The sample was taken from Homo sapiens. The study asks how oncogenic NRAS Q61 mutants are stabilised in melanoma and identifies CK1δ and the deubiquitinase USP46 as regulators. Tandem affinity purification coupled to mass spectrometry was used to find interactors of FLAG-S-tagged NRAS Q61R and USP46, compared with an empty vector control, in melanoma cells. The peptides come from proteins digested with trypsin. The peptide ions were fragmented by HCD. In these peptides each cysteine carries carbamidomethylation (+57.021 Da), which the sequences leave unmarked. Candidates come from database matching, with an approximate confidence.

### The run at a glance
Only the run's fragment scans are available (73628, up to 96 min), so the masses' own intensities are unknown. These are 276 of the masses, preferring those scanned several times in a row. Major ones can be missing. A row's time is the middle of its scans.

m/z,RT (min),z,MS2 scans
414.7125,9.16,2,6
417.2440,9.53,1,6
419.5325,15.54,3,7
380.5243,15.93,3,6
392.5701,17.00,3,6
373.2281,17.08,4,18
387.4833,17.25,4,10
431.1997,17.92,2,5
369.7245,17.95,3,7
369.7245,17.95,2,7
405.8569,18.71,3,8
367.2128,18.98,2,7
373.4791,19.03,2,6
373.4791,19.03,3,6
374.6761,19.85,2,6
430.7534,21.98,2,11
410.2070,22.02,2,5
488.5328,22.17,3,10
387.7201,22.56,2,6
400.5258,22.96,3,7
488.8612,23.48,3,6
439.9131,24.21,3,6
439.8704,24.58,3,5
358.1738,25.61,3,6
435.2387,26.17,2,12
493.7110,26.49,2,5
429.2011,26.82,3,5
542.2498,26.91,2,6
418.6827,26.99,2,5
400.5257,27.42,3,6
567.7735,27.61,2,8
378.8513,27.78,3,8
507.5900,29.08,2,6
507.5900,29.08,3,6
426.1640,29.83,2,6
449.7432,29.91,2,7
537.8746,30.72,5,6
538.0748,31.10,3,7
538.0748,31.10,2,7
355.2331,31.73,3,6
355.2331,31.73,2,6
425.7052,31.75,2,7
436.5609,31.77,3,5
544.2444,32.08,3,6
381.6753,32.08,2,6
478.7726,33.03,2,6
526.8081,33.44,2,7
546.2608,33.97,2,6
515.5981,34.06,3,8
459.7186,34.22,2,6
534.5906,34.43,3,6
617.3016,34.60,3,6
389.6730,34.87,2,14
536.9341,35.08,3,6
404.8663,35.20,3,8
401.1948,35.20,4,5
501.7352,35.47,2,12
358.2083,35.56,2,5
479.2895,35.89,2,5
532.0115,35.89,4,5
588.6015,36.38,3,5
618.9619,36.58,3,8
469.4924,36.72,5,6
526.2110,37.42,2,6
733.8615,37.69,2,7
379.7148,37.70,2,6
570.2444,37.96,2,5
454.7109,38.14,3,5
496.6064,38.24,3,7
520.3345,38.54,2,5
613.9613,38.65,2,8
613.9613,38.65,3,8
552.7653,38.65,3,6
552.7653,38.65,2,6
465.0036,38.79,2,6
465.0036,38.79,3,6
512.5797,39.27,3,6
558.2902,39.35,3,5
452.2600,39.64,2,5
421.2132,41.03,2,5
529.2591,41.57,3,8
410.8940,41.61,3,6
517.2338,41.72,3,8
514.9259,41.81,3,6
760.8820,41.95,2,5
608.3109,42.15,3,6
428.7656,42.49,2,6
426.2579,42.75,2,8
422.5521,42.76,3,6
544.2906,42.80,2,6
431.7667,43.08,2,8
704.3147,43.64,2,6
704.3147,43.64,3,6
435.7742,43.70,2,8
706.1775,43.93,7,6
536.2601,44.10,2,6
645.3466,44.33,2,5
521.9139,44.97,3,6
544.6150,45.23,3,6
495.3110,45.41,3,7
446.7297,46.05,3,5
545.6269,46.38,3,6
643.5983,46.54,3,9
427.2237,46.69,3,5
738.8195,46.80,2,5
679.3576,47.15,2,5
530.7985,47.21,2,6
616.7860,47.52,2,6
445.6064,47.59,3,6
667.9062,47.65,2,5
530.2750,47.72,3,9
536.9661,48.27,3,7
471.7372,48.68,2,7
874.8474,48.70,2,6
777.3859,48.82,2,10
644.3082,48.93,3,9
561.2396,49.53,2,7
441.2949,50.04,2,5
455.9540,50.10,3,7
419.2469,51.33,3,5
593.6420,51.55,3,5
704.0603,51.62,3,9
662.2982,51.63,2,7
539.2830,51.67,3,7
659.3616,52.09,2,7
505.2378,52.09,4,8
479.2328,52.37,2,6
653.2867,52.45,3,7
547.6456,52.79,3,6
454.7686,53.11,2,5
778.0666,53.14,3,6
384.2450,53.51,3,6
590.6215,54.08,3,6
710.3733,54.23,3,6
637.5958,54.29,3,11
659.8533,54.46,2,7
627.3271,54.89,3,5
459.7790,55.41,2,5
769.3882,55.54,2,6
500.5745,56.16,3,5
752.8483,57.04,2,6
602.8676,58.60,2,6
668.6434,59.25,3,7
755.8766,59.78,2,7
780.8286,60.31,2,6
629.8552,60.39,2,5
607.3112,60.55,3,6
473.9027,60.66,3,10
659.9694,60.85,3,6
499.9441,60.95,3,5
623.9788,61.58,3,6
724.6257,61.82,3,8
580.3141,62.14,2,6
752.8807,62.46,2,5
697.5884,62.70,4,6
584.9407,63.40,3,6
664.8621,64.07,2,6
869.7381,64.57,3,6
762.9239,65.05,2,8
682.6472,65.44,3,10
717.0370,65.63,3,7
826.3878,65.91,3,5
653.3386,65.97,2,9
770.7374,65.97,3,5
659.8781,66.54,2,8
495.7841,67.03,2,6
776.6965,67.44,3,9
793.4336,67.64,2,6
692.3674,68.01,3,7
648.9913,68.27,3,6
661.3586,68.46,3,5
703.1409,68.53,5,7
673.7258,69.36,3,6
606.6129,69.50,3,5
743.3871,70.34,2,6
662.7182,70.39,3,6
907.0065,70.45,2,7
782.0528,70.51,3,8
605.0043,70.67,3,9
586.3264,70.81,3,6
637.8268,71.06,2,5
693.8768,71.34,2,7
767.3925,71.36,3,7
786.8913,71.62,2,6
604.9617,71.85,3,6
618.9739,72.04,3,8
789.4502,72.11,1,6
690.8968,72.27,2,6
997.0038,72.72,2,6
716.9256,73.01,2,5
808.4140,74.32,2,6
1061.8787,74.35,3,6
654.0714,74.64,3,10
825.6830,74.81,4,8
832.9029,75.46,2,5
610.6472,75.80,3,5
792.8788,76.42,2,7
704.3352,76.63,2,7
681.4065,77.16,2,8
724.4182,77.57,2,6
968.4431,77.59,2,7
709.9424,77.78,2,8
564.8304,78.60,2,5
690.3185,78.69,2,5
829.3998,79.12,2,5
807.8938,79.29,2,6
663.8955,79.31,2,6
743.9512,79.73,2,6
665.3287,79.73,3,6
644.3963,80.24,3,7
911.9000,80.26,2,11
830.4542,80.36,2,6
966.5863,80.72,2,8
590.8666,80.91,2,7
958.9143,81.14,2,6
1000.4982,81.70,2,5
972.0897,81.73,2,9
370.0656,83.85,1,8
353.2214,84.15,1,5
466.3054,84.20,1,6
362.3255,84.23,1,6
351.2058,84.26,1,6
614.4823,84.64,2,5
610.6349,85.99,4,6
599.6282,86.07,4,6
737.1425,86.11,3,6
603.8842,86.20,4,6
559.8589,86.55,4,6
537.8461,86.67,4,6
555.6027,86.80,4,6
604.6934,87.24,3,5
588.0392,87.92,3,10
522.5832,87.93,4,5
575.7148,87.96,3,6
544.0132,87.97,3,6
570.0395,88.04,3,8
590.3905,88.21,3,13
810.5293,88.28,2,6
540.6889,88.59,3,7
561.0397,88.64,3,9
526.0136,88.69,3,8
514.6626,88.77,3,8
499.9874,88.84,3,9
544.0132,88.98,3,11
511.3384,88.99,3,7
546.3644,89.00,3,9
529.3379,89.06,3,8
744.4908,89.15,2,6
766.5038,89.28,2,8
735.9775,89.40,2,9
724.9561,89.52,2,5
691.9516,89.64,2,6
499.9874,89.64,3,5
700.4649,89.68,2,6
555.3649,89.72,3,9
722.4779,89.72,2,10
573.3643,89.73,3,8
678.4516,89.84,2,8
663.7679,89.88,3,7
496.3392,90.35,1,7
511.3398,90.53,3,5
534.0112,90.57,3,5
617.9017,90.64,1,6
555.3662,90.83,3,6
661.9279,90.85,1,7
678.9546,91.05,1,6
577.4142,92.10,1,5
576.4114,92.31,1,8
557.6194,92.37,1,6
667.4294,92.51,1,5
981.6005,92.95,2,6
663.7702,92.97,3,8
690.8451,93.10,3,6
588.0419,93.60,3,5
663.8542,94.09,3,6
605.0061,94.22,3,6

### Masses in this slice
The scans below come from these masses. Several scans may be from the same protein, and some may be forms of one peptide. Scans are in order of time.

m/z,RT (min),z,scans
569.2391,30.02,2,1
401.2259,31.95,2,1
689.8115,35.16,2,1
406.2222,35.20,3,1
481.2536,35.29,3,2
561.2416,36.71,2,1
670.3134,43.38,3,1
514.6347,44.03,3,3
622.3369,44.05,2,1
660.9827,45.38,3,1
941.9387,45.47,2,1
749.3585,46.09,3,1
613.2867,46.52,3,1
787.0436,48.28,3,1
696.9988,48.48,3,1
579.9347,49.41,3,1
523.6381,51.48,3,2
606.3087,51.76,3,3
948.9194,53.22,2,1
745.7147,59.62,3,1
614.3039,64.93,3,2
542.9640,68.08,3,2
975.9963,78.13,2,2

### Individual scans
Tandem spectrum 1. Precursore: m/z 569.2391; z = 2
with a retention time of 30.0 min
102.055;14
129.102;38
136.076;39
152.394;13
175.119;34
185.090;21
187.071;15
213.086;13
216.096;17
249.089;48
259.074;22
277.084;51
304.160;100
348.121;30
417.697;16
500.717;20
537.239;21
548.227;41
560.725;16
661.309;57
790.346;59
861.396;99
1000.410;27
Explained peaks:
m/z 175.119: y1 +R
m/z 304.160: y2 +E
m/z 548.227: y4 +ED
m/z 661.309: y5 +L
m/z 790.346: y6 +E
m/z 861.396: y7 +A
m/z 277.084: b2 +M(ox)E
m/z 348.121: b3 +A
m/z 213.086: b2-64
m/z 259.074: b2-18
m/z 249.089: a2
m/z 537.239: prec-64^2+
m/z 560.725: prec-17^2+
m/z 102.055: immonium E
Proposed peptides:
1. M(ox)EAELEDER [99%]
From: Myosin-9 (MYH9, P35579)

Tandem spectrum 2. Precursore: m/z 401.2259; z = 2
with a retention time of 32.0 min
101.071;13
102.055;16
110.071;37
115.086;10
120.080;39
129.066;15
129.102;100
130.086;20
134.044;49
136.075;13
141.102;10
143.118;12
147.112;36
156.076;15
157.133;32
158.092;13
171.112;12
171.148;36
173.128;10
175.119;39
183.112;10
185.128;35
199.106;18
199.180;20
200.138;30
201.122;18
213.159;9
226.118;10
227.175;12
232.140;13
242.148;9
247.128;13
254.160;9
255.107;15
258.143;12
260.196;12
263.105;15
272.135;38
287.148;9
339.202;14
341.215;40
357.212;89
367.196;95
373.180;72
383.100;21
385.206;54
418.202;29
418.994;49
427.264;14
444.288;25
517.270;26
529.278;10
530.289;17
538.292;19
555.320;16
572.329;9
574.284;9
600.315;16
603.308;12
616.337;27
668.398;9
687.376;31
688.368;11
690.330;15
Explained peaks:
m/z 134.044: y1 +D
m/z 247.128: y2 +I
m/z 200.138: b2 +KA
m/z 427.264: b4 +NL
m/z 555.320: b5 +Q
m/z 183.112: b2-17
m/z 538.292: b5-17
m/z 101.071: immonium Q
Proposed peptides:
1. KANLQID [60%]
From: Myosin-9 (MYH9, P35579), if the peptide is right

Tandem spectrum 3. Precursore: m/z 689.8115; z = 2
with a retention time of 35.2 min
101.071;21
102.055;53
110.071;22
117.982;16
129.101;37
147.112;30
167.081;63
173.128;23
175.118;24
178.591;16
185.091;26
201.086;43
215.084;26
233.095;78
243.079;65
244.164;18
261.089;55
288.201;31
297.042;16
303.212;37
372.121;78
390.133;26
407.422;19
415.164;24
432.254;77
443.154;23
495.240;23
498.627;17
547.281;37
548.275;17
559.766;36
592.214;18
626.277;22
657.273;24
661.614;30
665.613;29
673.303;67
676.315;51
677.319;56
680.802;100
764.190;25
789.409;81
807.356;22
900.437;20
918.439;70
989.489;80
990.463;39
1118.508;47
Explained peaks:
m/z 147.112: y1 +K
m/z 303.212: y2 +R
m/z 432.254: y3 +E
m/z 547.281: y4 +D
m/z 676.315: y5 +E
m/z 789.409: y6 +L
m/z 918.439: y7 +E
m/z 989.489: y8 +A
m/z 495.240: y8^2+
m/z 1118.508: y9 +E
m/z 559.766: y9^2+
m/z 261.089: b2 +EM
m/z 390.133: b3 +E
m/z 129.101: y1-18
m/z 900.437: y7-18
m/z 243.079: b2-18
m/z 372.121: b3-18
m/z 443.154: b4-18
m/z 102.055: a1
m/z 233.095: a2
m/z 680.802: prec-18^2+
m/z 201.086: int. EA
Proposed peptides:
1. EMEAELEDERK [99%]
From: Myosin-9 (MYH9, P35579)

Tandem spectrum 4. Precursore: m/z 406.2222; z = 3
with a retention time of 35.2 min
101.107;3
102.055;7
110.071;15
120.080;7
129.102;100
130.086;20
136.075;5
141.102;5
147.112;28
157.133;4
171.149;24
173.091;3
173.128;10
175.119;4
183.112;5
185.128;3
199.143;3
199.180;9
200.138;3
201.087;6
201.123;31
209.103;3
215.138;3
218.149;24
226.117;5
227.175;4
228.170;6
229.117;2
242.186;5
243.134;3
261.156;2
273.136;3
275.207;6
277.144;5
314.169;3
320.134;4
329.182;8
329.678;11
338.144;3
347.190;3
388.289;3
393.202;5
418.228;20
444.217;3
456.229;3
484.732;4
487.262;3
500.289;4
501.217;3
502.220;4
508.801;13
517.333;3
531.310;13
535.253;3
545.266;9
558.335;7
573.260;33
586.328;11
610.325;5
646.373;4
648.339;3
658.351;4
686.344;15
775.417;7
Explained peaks:
m/z 147.112: y1 +K
m/z 218.149: y2 +A
m/z 347.190: y3 +Q(deam)
m/z 418.228: y4 +A
m/z 531.310: y5 +L
m/z 444.217: b4
m/z 573.260: b5 +E
m/z 686.344: b6 +I
m/z 129.102: y1-18
m/z 130.086: y1-17
m/z 200.138: y2-18
m/z 201.123: y2-17
m/z 329.182: y3-18
m/z 545.266: a5
m/z 658.351: a6
m/z 314.169: int. LAQ(deam)
m/z 502.220: int. SREE
m/z 101.107: immonium K
m/z 102.055: immonium E
Proposed peptides:
1. ASREEILAQ(deam)AK [99%]
From: Myosin-9 (MYH9, P35579)

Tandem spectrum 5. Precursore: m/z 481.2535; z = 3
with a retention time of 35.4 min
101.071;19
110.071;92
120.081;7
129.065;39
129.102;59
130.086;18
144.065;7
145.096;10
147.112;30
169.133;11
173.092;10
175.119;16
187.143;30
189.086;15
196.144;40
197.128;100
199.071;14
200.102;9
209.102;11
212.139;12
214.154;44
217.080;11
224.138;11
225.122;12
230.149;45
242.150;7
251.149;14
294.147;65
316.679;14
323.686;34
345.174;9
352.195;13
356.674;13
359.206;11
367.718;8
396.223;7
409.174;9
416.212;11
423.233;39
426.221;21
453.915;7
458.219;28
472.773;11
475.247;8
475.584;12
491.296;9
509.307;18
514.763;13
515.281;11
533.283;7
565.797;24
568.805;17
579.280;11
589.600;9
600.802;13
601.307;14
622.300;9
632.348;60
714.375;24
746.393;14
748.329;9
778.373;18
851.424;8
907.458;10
Explained peaks:
m/z 147.112: y1 +K
m/z 294.147: y2 +M(ox)
m/z 409.174: y3 +D
m/z 579.280: y5 +VA
m/z 778.373: y7 +AQ
m/z 458.219: y8^2+ +H
m/z 514.763: y9^2+ +L
m/z 600.802: y11^2+ +AT
m/z 242.150: b2 +QI
m/z 129.102: y1-18
m/z 130.086: y1-17
m/z 230.149: y2-64
m/z 345.174: y3-64
m/z 416.212: y4-64
m/z 515.281: y5-64
m/z 714.375: y7-64
m/z 426.221: y8-64^2+
m/z 568.805: y11-64^2+
m/z 224.138: b2-18
m/z 225.122: b2-17
m/z 396.223: b4-18
m/z 509.307: b5-18
m/z 323.686: b6-18^2+
m/z 359.206: b7-18^2+
m/z 423.233: b8-18^2+
m/z 472.773: b9-18^2+
m/z 565.797: b11-18^2+
m/z 101.071: a1
m/z 214.154: a2
m/z 475.247: prec-18^3+
m/z 145.096: int. AT-28
m/z 173.092: int. AT
m/z 200.102: int. AQ
m/z 209.102: int. HA
m/z 251.149: int. LH
m/z 352.195: int. TLH
m/z 110.071: immonium H
m/z 475.584: prec-18^3+ M+1
m/z 601.307: y11^2+ M+1
Proposed peptides:
1. QIATLHAQVADM(ox)K [99%]
From: Myosin-9 (MYH9, P35579)

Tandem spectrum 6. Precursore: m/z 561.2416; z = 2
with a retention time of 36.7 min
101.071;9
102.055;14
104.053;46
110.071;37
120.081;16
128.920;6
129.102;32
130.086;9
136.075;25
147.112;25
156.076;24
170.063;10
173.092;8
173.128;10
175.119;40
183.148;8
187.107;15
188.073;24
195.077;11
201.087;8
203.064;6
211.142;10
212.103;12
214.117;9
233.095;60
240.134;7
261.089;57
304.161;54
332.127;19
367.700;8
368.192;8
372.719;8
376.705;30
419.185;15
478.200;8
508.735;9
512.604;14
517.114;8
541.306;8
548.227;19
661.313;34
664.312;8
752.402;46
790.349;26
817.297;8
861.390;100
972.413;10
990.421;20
Against scan 1, the neutral mass is about 16.00 Da lighter. The peaks in common include scan 1's y1, y2, y4, y5, y6 and y7. Shifted by that mass: that scan's b2 to 261.089, b3 to 332.127.
Explained peaks:
m/z 175.119: y1 +R
m/z 304.161: y2 +E
m/z 419.185: y3 +D
m/z 548.227: y4 +E
m/z 661.313: y5 +L
m/z 790.349: y6 +E
m/z 861.390: y7 +A
m/z 990.421: y8 +E
m/z 261.089: b2 +ME
m/z 332.127: b3 +A
m/z 972.413: y8-18
m/z 233.095: a2
m/z 173.092: int. EA-28
m/z 201.087: int. EA
m/z 102.055: immonium E
m/z 104.053: immonium M
Proposed peptides:
1. MEAELEDER [99%]
From: Myosin-9 (MYH9, P35579)

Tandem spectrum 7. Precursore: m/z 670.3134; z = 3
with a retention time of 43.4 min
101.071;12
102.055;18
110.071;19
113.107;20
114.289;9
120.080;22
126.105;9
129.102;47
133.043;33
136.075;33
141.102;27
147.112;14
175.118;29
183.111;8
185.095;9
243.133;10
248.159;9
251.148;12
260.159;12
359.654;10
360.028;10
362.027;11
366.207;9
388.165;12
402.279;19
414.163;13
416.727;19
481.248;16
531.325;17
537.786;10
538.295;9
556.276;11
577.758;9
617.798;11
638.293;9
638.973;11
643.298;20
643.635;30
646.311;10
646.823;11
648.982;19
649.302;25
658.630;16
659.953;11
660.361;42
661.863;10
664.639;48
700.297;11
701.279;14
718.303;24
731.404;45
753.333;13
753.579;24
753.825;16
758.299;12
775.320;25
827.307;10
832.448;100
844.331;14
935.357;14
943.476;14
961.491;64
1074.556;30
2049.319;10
Explained peaks:
m/z 175.118: y1 +R
m/z 402.279: y3 +VK
m/z 531.325: y4 +E
m/z 660.361: y5 +E
m/z 731.404: y6 +A
m/z 366.207: y6^2+
m/z 832.448: y7 +T
m/z 416.727: y7^2+
m/z 961.491: y8 +E
m/z 481.248: y8^2+
m/z 1074.556: y9 +L
m/z 537.786: y9^2+
m/z 617.798: y10^2+ +C
m/z 646.311: y11^2+ +G
m/z 718.303: b6
m/z 359.654: b6^2+
m/z 775.320: b7 +G
m/z 388.165: b7^2+
m/z 935.357: b8 +C
m/z 943.476: y8-18
m/z 700.297: b6-18
m/z 701.279: b6-17
m/z 758.299: b7-17
m/z 129.102: a1
m/z 664.639: prec-17^3+
m/z 243.133: int. LE
m/z 102.055: immonium E
m/z 133.043: immonium C(cam)
Proposed peptides:
1. (fo)-KMEDSVGCLETAEEVKR [45%]
2. KMEDS(fo)VGCLETAEEVKR [40%]
From: Myosin-9 (MYH9, P35579)

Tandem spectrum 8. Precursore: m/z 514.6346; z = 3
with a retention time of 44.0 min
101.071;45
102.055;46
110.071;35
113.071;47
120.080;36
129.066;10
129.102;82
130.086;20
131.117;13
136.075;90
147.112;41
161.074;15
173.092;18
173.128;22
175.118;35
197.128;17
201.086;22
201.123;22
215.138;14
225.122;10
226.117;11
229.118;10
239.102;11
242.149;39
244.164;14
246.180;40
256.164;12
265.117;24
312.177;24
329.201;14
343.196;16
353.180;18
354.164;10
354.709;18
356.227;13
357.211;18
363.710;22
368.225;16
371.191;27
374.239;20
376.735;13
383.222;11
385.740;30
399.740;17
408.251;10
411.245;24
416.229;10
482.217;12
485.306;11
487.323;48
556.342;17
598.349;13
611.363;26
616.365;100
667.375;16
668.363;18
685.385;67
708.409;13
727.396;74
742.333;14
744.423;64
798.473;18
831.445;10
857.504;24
Explained peaks:
m/z 147.112: y1 +K
m/z 246.180: y2 +V
m/z 374.239: y3 +Q
m/z 487.323: y4 +L
m/z 244.164: y4^2+
m/z 616.365: y5 +E
m/z 744.423: y6 +Q
m/z 857.504: y7 +L
m/z 129.102: b2^2+ +KK
m/z 485.306: b4 +VE
m/z 556.342: b5 +A
m/z 685.385: b6 +Q(deam)
m/z 343.196: b6^2+
m/z 798.473: b7 +L
m/z 399.740: b7^2+
m/z 130.086: y1-17
m/z 356.227: y3-18
m/z 357.211: y3-17
m/z 598.349: y5-18
m/z 727.396: y6-17
m/z 363.710: y6-18^2+
m/z 667.375: b6-18
m/z 668.363: b6-17
m/z 173.092: int. EA-28
m/z 201.086: int. EA
m/z 201.123: int. VE-28
m/z 229.118: int. VE
m/z 242.149: int. LQ
m/z 371.191: int. Q(deam)LQ
m/z 101.071: immonium Q
m/z 102.055: immonium E
Proposed peptides:
1. KKVEAQ(deam)LQELQVK [99%]
From: Myosin-9 (MYH9, P35579)

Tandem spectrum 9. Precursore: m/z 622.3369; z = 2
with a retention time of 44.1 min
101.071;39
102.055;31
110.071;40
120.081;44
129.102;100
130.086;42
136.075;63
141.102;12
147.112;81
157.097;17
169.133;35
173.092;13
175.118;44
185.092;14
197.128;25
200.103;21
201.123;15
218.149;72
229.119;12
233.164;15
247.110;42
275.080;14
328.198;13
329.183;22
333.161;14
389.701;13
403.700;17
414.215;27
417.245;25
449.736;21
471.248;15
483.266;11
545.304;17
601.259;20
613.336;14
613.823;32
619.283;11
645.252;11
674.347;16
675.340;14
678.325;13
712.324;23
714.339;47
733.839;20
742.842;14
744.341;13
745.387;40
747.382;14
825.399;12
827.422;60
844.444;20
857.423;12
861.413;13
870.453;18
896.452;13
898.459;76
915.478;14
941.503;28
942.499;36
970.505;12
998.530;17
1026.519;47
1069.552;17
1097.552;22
Explained peaks:
m/z 147.112: y1 +K
m/z 218.149: y2 +A
m/z 417.245: y4 +AQ
m/z 601.259: b5
m/z 714.339: b6 +I
m/z 827.422: b7 +L
m/z 414.215: b7^2+
m/z 898.459: b8 +A
m/z 449.736: b8^2+
m/z 1026.519: b9 +Q
m/z 1097.552: b10 +A
m/z 129.102: y1-18
m/z 130.086: y1-17
m/z 201.123: y2-17
m/z 328.198: y3-18
m/z 329.183: y3-17
m/z 998.530: a9
m/z 613.823: prec-17^2+
m/z 101.071: immonium Q
m/z 102.055: immonium E
Proposed peptides:
1. (fo)-ASREEILAQAK [35%]
2. AS(fo)REEILAQAK [15%]
From: Myosin-9 (MYH9, P35579), if the peptide is right

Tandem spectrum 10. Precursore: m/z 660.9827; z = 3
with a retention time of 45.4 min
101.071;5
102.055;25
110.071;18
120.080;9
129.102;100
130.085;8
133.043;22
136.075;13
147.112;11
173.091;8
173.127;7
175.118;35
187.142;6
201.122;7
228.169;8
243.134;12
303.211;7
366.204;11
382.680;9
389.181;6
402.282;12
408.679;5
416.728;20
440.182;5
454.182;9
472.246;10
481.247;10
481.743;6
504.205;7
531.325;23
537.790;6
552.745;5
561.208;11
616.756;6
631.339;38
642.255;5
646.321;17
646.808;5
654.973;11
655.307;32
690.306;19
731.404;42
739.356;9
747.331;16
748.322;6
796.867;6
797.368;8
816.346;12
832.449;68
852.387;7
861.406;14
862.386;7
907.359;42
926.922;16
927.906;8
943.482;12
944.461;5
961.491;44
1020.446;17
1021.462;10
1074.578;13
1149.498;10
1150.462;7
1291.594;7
Explained peaks:
m/z 175.118: y1 +R
m/z 303.211: y2 +K
m/z 402.282: y3 +V
m/z 531.325: y4 +E
m/z 731.404: y6 +AE
m/z 366.204: y6^2+
m/z 832.449: y7 +T
m/z 416.728: y7^2+
m/z 961.491: y8 +E
m/z 481.247: y8^2+
m/z 1074.578: y9 +L
m/z 537.790: y9^2+
m/z 646.321: y11^2+ +GC
m/z 739.356: y13^2+ +SV
m/z 796.867: y14^2+ +D
m/z 861.406: y15^2+ +E
m/z 926.922: y16^2+ +M
m/z 389.181: b3 +KME
m/z 504.205: b4 +D
m/z 690.306: b6 +SV
m/z 747.331: b7 +G
m/z 907.359: b8 +C
m/z 454.182: b8^2+
m/z 1020.446: b9 +L
m/z 1149.498: b10 +E
m/z 943.482: y8-18
m/z 944.461: y8-17
m/z 472.246: y8-18^2+
m/z 852.387: y15-18^2+
m/z 616.756: b11-18^2+
m/z 654.973: prec-18^3+
m/z 655.307: prec-17^3+
m/z 173.091: int. TA
m/z 228.169: int. VK
m/z 243.134: int. LE
m/z 102.055: immonium E
m/z 133.043: immonium C(cam)
m/z 797.368: y14^2+ M+1
Proposed peptides:
1. KMEDSVGCLETAEEVKR [99%]
From: Myosin-9 (MYH9, P35579)

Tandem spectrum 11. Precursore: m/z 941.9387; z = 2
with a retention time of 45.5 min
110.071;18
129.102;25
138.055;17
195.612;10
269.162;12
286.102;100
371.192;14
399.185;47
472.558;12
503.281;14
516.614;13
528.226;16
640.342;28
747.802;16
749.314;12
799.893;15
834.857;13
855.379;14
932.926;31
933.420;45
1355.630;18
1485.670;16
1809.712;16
Explained peaks:
m/z 503.281: y4
m/z 640.342: y5 +H
m/z 1355.630: y11
m/z 286.102: b2 +(fo)-EQ
m/z 399.185: b3 +L
m/z 528.226: b4 +E
m/z 129.102: y1-18
m/z 371.192: a3
m/z 932.926: prec-18^2+
m/z 933.420: prec-17^2+
m/z 110.071: immonium H
Proposed peptides:
1. (fo)-EQLEEEEEAKHNLEK [40%]
From: Myosin-9 (MYH9, P35579), if the peptide is right

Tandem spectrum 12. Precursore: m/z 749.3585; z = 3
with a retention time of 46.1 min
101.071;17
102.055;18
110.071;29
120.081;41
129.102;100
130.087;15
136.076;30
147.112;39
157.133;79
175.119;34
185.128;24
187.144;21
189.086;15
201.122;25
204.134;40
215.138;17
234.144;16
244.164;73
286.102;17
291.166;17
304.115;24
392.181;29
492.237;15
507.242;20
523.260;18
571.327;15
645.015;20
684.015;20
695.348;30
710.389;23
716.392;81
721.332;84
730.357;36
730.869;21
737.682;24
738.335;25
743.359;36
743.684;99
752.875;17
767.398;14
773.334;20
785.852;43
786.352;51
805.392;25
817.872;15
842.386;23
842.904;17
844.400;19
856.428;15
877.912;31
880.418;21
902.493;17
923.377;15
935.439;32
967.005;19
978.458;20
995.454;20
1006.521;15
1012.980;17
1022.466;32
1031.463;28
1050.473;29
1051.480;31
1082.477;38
Explained peaks:
m/z 147.112: y1 +K
m/z 204.134: y2 +G
m/z 291.166: y3 +S
m/z 492.237: y5 +NS
m/z 805.392: y8 +EIA
m/z 752.875: y14^2+
m/z 507.242: b8^2+
m/z 721.332: b12^2+
m/z 785.852: b13^2+ +E
m/z 842.386: b14^2+ +I
m/z 877.912: b15^2+ +A
m/z 978.458: b17^2+ +NS
m/z 1050.473: b19^2+ +SG
m/z 129.102: y1-18
m/z 130.087: y1-17
m/z 880.418: b7-18
m/z 995.454: b8-18
m/z 1012.980: b18-18^2+
m/z 743.359: prec-18^3+
m/z 743.684: prec-17^3+
m/z 101.071: immonium Q
m/z 102.055: immonium E
m/z 786.352: b13^2+ M+1
Proposed peptides:
1. RQ(deam)AQQERDELADEIANSSGK [30%]
2. RQAQQ(deam)ERDELADEIANSSGK [30%]
3. RQAQ(deam)QERDELADEIANSSGK [25%]
From: Myosin-9 (MYH9, P35579)

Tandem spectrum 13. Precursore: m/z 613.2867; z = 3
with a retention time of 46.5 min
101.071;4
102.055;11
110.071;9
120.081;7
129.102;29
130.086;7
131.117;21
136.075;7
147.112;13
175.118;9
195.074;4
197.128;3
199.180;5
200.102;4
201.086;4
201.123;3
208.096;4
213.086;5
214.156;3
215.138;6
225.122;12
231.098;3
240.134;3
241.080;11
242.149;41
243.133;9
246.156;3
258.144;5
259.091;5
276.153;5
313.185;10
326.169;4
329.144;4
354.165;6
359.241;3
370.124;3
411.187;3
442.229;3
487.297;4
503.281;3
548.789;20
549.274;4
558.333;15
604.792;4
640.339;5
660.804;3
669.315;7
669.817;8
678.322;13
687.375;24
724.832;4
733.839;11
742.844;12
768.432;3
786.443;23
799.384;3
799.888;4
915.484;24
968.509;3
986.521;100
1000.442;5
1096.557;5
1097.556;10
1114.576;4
Explained peaks:
m/z 147.112: y1 +K
m/z 276.153: y2 +E
m/z 503.281: y4 +NL
m/z 640.339: y5 +H
m/z 768.432: y6 +K
m/z 968.509: y8 +EA
m/z 1097.556: y9 +E
m/z 678.322: y11^2+ +EE
m/z 742.844: y12^2+ +E
m/z 799.384: y13^2+ +L
m/z 241.080: b2 +EQ(-nh3)
m/z 354.165: b3 +L
m/z 129.102: y1-18
m/z 130.086: y1-17
m/z 258.144: y2-18
m/z 604.792: y10-18^2+
m/z 669.315: y11-18^2+
m/z 733.839: y12-18^2+
m/z 102.055: a1
m/z 213.086: a2
m/z 326.169: a3
m/z 110.071: immonium H
m/z 669.817: y11-18^2+ M+1
m/z 799.888: y13^2+ M+1
Proposed peptides:
1. EQ(-nh3)LEEEEEAKHNLEK [75%]
From: Myosin-9 (MYH9, P35579), if the peptide is right

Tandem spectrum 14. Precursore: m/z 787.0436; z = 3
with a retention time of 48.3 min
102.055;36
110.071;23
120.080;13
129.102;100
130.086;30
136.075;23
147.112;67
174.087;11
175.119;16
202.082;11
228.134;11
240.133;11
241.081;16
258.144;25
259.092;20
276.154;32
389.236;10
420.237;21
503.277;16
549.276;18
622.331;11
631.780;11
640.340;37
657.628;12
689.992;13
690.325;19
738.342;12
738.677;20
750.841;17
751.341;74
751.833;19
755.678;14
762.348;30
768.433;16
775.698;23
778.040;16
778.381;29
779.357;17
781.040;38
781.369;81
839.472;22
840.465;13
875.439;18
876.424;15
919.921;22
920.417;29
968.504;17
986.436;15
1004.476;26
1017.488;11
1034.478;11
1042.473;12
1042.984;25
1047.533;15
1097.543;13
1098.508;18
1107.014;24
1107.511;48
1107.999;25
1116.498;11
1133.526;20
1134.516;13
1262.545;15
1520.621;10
Explained peaks:
m/z 147.112: y1 +K
m/z 276.154: y2 +E
m/z 389.236: y3 +L
m/z 503.277: y4 +N
m/z 640.340: y5 +H
m/z 768.433: y6 +K
m/z 839.472: y7 +A
m/z 420.237: y7^2+
m/z 968.504: y8 +E
m/z 1097.543: y9 +E
m/z 549.276: y9^2+
m/z 202.082: b2 +NS
m/z 762.348: b6
m/z 875.439: b7 +L
m/z 1004.476: b8 +E
m/z 1133.526: b9 +E
m/z 1262.545: b10 +E
m/z 631.780: b10^2+
m/z 1520.621: b12 +EE
m/z 1042.473: b17^2+
m/z 1107.014: b18^2+ +E
m/z 129.102: y1-18
m/z 130.086: y1-17
m/z 258.144: y2-18
m/z 622.331: y5-18
m/z 1116.498: b9-17
m/z 751.833: b12-18^2+
m/z 919.921: b15-18^2+
m/z 920.417: b15-17^2+
m/z 1098.508: b18-17^2+
m/z 174.087: a2
m/z 781.040: prec-18^3+
m/z 781.369: prec-17^3+
m/z 228.134: int. NL
m/z 241.081: int. EE-18
m/z 259.092: int. EE
m/z 102.055: immonium E
m/z 110.071: immonium H
m/z 120.080: immonium F
m/z 1042.984: b17^2+ M+1
m/z 1107.511: b18^2+ M+1
Proposed peptides:
1. NSFREQLEEEEEAKHNLEK [99%]
From: Myosin-9 (MYH9, P35579)

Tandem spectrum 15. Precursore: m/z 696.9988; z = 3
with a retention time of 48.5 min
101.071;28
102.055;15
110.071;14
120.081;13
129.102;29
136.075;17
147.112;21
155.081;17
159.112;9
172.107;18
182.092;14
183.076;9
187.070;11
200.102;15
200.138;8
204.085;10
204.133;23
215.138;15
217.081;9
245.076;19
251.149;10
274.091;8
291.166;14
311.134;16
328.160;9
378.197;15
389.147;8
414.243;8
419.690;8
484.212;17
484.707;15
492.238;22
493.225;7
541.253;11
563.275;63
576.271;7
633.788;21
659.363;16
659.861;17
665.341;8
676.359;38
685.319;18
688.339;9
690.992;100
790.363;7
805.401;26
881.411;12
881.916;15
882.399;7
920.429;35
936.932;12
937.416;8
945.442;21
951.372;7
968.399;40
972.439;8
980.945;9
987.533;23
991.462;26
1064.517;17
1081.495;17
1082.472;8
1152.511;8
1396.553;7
Explained peaks:
m/z 147.112: y1 +K
m/z 204.133: y2 +G
m/z 291.166: y3 +S
m/z 378.197: y4 +S
m/z 492.238: y5 +N
m/z 563.275: y6 +A
m/z 676.359: y7 +I
m/z 805.401: y8 +E
m/z 920.429: y9 +D
m/z 991.462: y10 +A
m/z 881.411: y16^2+
m/z 945.442: y17^2+ +Q
m/z 200.102: b2 +QA
m/z 328.160: b3 +Q
m/z 129.102: y1-18
m/z 936.932: y17-17^2+
m/z 972.439: y18-17^2+
m/z 182.092: b2-18
m/z 183.076: b2-17
m/z 311.134: b3-17
m/z 419.690: b7-18^2+
m/z 968.399: b8-17
m/z 484.212: b8-18^2+
m/z 484.707: b8-17^2+
m/z 1081.495: b9-17
m/z 576.271: b10-18^2+
m/z 633.788: b11-18^2+
m/z 790.363: b14-18^2+
m/z 101.071: a1
m/z 172.107: a2
m/z 690.992: prec-18^3+
m/z 187.070: int. AD
m/z 217.081: int. DE-28
m/z 245.076: int. DE
m/z 102.055: immonium E
m/z 881.916: y16^2+ M+1
Proposed peptides:
1. QAQQERDELADEIANSSGK [99%]
From: Myosin-9 (MYH9, P35579)

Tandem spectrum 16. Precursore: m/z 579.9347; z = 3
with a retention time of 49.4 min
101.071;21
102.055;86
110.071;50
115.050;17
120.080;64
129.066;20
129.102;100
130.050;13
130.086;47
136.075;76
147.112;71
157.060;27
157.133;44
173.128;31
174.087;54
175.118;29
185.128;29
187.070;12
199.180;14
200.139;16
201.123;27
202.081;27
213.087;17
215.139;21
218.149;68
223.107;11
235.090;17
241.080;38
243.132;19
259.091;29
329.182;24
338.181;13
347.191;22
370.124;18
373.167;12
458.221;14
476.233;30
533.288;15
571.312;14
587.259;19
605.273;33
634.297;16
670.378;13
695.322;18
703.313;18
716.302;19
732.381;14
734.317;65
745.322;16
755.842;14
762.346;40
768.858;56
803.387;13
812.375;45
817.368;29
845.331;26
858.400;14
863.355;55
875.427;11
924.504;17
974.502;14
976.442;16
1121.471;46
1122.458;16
Against scan 14, the neutral mass is about 621.33 Da lighter. Recurring here: scan 14's b2, b6, b7 and y1. Moved by the same mass: scan 14's y7 to 218.149 (y2 here).
Explained peaks:
m/z 147.112: y1 +K
m/z 218.149: y2 +A
m/z 347.191: y3 +E
m/z 476.233: y4 +E
m/z 605.273: y5 +E
m/z 734.317: y6 +E
m/z 863.355: y7 +E
m/z 976.442: y8 +L
m/z 695.322: y11^2+ +REQ
m/z 768.858: y12^2+ +F
m/z 812.375: y13^2+ +S
m/z 202.081: b2 +NS
m/z 634.297: b5 +FRE
m/z 762.346: b6 +Q
m/z 875.427: b7 +L
m/z 129.102: y1-18
m/z 130.086: y1-17
m/z 200.139: y2-18
m/z 201.123: y2-17
m/z 329.182: y3-18
m/z 458.221: y4-18
m/z 587.259: y5-18
m/z 716.302: y6-18
m/z 745.322: b6-17
m/z 373.167: b6-17^2+
m/z 858.400: b7-17
m/z 174.087: a2
m/z 215.139: int. LE-28
m/z 241.080: int. EE-18
m/z 243.132: int. LE
m/z 259.091: int. EE
m/z 101.071: immonium Q
m/z 102.055: immonium E
m/z 120.080: immonium F
Proposed peptides:
1. NSFREQLEEEEEAK [99%]
From: Myosin-9 (MYH9, P35579)

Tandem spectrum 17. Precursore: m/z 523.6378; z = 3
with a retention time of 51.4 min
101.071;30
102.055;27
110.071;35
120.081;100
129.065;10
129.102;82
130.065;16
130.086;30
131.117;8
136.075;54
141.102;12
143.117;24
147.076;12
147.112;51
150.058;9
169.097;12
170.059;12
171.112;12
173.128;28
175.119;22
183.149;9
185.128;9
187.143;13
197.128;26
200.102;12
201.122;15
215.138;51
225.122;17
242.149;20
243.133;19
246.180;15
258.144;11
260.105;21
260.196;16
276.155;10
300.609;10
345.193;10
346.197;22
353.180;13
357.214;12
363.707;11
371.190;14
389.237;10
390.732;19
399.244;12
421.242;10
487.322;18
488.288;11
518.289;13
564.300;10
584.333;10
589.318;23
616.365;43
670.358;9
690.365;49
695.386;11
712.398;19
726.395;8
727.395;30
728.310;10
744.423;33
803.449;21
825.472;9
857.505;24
Explained peaks:
m/z 147.112: y1 +K
m/z 246.180: y2 +V
m/z 487.322: y4 +LQ
m/z 616.365: y5 +E
m/z 744.423: y6 +Q
m/z 857.505: y7 +L
m/z 584.333: b5
m/z 712.398: b6 +Q
m/z 825.472: b7 +L
m/z 130.086: y1-17
m/z 357.214: y3-17
m/z 727.395: y6-17
m/z 363.707: y6-18^2+
m/z 129.102: a1
m/z 353.180: int. LQE-18
m/z 371.190: int. LQE
m/z 101.071: immonium Q
m/z 102.055: immonium E
Proposed peptides:
1. K(fo)KVEAQLQELQVK [30%]
2. (fo)-KKVEAQLQELQVK [30%]
3. KK(fo)VEAQLQELQVK [25%]
From: Myosin-9 (MYH9, P35579)

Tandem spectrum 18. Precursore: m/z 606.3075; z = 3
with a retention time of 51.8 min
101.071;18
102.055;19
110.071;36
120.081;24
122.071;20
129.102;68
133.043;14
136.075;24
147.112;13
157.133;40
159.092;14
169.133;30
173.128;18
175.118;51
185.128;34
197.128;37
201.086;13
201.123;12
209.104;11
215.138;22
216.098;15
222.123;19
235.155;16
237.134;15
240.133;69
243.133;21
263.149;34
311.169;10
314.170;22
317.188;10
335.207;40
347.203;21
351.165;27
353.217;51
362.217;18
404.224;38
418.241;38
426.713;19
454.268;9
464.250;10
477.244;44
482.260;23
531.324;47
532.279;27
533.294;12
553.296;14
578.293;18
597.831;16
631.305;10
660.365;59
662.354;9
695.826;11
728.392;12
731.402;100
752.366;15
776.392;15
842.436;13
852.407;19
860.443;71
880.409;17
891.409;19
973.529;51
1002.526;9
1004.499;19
Explained peaks:
m/z 175.118: y1 +R
m/z 533.294: y4 +TKE
m/z 662.354: y5 +E
m/z 776.392: y6 +N
m/z 891.409: y7 +D
m/z 1004.499: y8 +L
m/z 631.305: y10^2+ +EQ
m/z 695.826: y11^2+ +E
m/z 752.366: y12^2+ +L
m/z 185.128: b2 +IA
m/z 157.133: a2
m/z 101.071: immonium Q
m/z 102.055: immonium E
Proposed peptides:
1. IAQLEEQLDNETKER as its M+1 isotope [50%]
2. IAQ(deam)LEEQLDNETKER [40%]
From: Myosin-9 (MYH9, P35579)

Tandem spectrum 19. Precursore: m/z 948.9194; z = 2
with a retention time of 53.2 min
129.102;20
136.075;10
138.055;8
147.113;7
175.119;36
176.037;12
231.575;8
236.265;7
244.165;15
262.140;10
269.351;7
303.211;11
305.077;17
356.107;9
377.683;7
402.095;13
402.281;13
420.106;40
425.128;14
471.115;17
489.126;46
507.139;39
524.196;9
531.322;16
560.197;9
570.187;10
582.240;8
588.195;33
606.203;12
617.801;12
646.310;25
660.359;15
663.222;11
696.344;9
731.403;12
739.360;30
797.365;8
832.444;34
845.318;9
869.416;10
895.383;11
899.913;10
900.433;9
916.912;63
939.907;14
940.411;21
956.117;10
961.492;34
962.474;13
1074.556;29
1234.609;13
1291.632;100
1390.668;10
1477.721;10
Against scan 10, this peptide measures about 84.10 Da lighter. Recurring here: scan 10's y3, y4, y6, y7, y8, y9, y11^2+ and y13^2+. Moved by the same mass: scan 10's b3 to 305.077 (b2 here), b4 to 420.106 (b3 here), b6 to 606.203 (b5 here), b7 to 663.222 (b6 here).
Explained peaks:
m/z 175.119: y1 +R
m/z 303.211: y2 +K
m/z 402.281: y3 +V
m/z 531.322: y4 +E
m/z 660.359: y5 +E
m/z 731.403: y6 +A
m/z 832.444: y7 +T
m/z 961.492: y8 +E
m/z 1074.556: y9 +L
m/z 1234.609: y10 +C
m/z 617.801: y10^2+
m/z 1291.632: y11 +G
m/z 646.310: y11^2+
m/z 1390.668: y12 +V
m/z 1477.721: y13 +S
m/z 739.360: y13^2+
m/z 176.037: b1 +(fo)-M(ox)
m/z 305.077: b2 +E
m/z 420.106: b3 +D
m/z 507.139: b4 +S
m/z 606.203: b5 +V
m/z 663.222: b6 +G
m/z 356.107: b3-64
m/z 402.095: b3-18
m/z 489.126: b4-18
m/z 588.195: b5-18
m/z 916.912: prec-64^2+
m/z 939.907: prec-18^2+
m/z 940.411: prec-17^2+
Proposed peptides:
1. (fo)-M(ox)EDSVGCLETAEEVKR [90%]
From: Myosin-9 (MYH9, P35579)

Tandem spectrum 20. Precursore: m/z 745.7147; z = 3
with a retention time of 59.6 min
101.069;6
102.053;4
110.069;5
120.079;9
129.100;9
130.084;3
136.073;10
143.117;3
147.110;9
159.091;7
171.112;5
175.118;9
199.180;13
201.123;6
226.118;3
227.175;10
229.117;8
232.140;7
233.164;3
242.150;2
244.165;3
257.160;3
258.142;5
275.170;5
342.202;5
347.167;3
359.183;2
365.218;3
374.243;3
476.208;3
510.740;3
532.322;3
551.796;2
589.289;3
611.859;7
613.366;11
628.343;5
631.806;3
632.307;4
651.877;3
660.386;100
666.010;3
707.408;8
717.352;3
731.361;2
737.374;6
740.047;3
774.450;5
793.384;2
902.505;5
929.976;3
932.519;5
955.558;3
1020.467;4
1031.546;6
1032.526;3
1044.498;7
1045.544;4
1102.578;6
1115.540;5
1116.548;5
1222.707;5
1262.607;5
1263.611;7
Explained peaks:
m/z 175.118: y1 +R
m/z 532.322: y4 +QTK
m/z 774.450: y6 +LE
m/z 902.505: y7 +Q
m/z 1031.546: y8 +E
m/z 1102.578: y9 +A
m/z 551.796: y9^2+
m/z 737.374: y12^2+ +EEL
m/z 929.976: y16^2+
m/z 666.010: y17^3+ +H
m/z 1020.467: b9
m/z 510.740: b9^2+
m/z 731.361: b13^2+
m/z 359.183: b3-18
m/z 1115.540: b10-18
m/z 1116.548: b10-17
m/z 740.047: prec-17^3+
m/z 101.069: immonium Q
m/z 102.053: immonium E
m/z 110.069: immonium H
Proposed peptides:
1. (pyro)-QKHSQAVEELAEQLEQTKR [99%]
From: Myosin-9 (MYH9, P35579)

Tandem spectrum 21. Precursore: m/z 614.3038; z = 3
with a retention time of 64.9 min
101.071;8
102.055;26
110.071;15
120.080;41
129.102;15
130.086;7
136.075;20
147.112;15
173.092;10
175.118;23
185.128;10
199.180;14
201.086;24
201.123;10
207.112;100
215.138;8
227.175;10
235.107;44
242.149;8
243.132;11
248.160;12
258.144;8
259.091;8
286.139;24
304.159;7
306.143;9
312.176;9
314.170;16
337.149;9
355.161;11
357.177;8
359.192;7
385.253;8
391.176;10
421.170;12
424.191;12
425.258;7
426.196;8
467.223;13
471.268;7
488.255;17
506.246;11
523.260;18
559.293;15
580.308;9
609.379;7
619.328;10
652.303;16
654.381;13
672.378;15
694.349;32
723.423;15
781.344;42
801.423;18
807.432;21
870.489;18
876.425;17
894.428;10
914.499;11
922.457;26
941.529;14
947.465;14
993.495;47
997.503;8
Explained peaks:
m/z 147.112: y1 +K
m/z 248.160: y2 +T
m/z 506.246: y4 +EQ(deam)
m/z 619.328: y5 +L
m/z 876.425: y7 +EQ
m/z 947.465: y8 +A
m/z 424.191: b4
m/z 523.260: b5 +V
m/z 652.303: b6 +E
m/z 781.344: b7 +E
m/z 391.176: b7^2+
m/z 894.428: b8 +L
m/z 129.102: y1-18
m/z 130.086: y1-17
m/z 359.192: y3-18
m/z 314.170: int. ELA
m/z 101.071: immonium Q
m/z 102.055: immonium E
m/z 110.071: immonium H
Proposed peptides:
1. HSQAVEELAEQLEQ(deam)TK [98%]
From: Myosin-9 (MYH9, P35579)

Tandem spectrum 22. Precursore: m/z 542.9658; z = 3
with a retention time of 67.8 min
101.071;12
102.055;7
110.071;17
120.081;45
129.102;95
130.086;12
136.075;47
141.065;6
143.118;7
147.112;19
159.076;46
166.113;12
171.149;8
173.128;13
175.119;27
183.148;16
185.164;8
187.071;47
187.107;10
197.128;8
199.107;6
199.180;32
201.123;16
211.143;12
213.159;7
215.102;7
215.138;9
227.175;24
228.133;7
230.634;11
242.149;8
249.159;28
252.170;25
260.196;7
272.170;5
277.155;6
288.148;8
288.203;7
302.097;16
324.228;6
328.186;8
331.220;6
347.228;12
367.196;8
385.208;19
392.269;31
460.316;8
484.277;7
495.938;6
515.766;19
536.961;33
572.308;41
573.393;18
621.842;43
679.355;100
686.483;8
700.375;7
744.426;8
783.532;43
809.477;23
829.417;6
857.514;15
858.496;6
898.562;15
Explained peaks:
m/z 175.119: y1 +R
m/z 331.220: y2 +R
m/z 166.113: y2^2+
m/z 230.634: y3^2+ +E
m/z 288.148: y4^2+ +D
m/z 515.766: y8^2+
m/z 572.308: y9^2+ +L
m/z 621.842: y10^2+ +V
m/z 679.355: y11^2+ +D
m/z 495.938: y12^3+ +K
m/z 385.208: b3 +(fo)-LKD
m/z 484.277: b4 +V
m/z 252.170: b2-18
m/z 367.196: b3-18
m/z 536.961: prec-18^3+
m/z 328.186: int. DVL
m/z 101.071: immonium Q
m/z 102.055: immonium E
Proposed peptides:
1. (fo)-LKDVLLQVDDERR [80%]
2. LK(fo)DVLLQVDDERR [5%]
From: Myosin-9 (MYH9, P35579)

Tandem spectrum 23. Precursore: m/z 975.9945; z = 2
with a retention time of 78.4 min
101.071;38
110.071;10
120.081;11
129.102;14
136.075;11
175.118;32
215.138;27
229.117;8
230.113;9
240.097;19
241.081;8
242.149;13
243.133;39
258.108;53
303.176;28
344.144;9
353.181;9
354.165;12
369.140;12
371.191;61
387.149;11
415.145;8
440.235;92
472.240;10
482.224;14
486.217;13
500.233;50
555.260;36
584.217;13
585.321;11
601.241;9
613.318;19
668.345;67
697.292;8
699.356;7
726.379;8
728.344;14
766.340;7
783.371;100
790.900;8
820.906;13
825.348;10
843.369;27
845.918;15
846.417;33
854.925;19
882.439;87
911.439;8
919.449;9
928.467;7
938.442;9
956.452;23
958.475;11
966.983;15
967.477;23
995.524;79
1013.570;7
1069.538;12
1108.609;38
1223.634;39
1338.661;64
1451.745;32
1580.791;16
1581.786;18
Explained peaks:
m/z 175.118: y1 +R
m/z 303.176: y2 +Q
m/z 440.235: y3 +H
m/z 555.260: y4 +D
m/z 668.345: y5 +L
m/z 783.371: y6 +D
m/z 882.439: y7 +V
m/z 995.524: y8 +L
m/z 1108.609: y9 +L
m/z 1223.634: y10 +D
m/z 1338.661: y11 +D
m/z 1451.745: y12 +L
m/z 726.379: y12^2+
m/z 1580.791: y13 +E
m/z 790.900: y13^2+
m/z 854.925: y14^2+ +Q
m/z 919.449: y15^2+ +Q(deam)
m/z 243.133: b2 +LQ(deam)
m/z 371.191: b3 +Q
m/z 500.233: b4 +E
m/z 613.318: b5 +L
m/z 728.344: b6 +D
m/z 843.369: b7 +D
m/z 956.452: b8 +L
m/z 1069.538: b9 +L
m/z 766.340: y6-17
m/z 845.918: y14-18^2+
m/z 846.417: y14-17^2+
m/z 353.181: b3-18
m/z 354.165: b3-17
m/z 482.224: b4-18
m/z 938.442: b8-18
m/z 215.138: a2
m/z 472.240: a4
m/z 585.321: a5
m/z 966.983: prec-18^2+
m/z 967.477: prec-17^2+
m/z 229.117: int. LD
m/z 230.113: int. Q(deam)Q-28
m/z 258.108: int. Q(deam)Q
m/z 344.144: int. LDD
m/z 369.140: int. Q(deam)QE-18
m/z 387.149: int. Q(deam)QE
m/z 486.217: int. QELD
m/z 101.071: immonium Q
m/z 110.071: immonium H
m/z 1581.786: y13 M+1
Proposed peptides:
1. LQ(deam)QELDDLLVDLDHQR [98%]
From: Myosin-9 (MYH9, P35579)

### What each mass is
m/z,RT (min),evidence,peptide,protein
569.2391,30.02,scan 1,M(ox)EAELEDER,MYH9
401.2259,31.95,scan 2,KANLQID (uncertain),"MYH9, if the peptide is right"
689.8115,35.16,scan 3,EMEAELEDERK,MYH9
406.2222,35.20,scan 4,ASREEILAQ(deam)AK,MYH9
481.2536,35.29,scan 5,QIATLHAQVADM(ox)K,MYH9
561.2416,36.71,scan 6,MEAELEDER,MYH9
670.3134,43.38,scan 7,(fo)-KMEDSVGCLETAEEVKR (site uncertain),MYH9
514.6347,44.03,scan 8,KKVEAQ(deam)LQELQVK,MYH9
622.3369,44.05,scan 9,(fo)-ASREEILAQAK (only a guess),"MYH9, if the peptide is right"
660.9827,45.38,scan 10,KMEDSVGCLETAEEVKR,MYH9
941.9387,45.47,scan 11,(fo)-EQLEEEEEAKHNLEK (only a guess),"MYH9, if the peptide is right"
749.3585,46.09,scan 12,RQ(deam)AQQERDELADEIANSSGK (site uncertain),MYH9
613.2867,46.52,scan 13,EQ(-nh3)LEEEEEAKHNLEK (uncertain),"MYH9, if the peptide is right"
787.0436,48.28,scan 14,NSFREQLEEEEEAKHNLEK,MYH9
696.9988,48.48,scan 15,QAQQERDELADEIANSSGK,MYH9
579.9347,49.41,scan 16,NSFREQLEEEEEAK,MYH9
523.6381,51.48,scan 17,K(fo)KVEAQLQELQVK (site uncertain),MYH9
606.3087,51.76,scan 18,IAQLEEQLDNETKER as its M+1 isotope (uncertain),MYH9
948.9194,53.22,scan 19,(fo)-M(ox)EDSVGCLETAEEVKR,MYH9
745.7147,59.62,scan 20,(pyro)-QKHSQAVEELAEQLEQTKR,MYH9
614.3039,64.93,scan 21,HSQAVEELAEQLEQ(deam)TK,MYH9
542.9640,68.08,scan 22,(fo)-LKDVLLQVDDERR (site uncertain),MYH9
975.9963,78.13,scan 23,LQ(deam)QELDDLLVDLDHQR,MYH9

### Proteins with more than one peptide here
- Scans 1, 3, 4, 5, 6, 7, 8, 10, 12, 14, 15, 16, 17, 18, 19, 20, 21, 22 and 23: 16 peptides of Myosin-9 (MYH9, P35579). These scans cover residues 1192-1210, 1248-1260, 1339-1370, 1372-1388, 1418-1433, 1593-1603, 1659-1669, 1697-1716, 1816-1830 and 1844-1856 of its 1960 residues. Scans 2, 9, 11 and 13 may belong here too.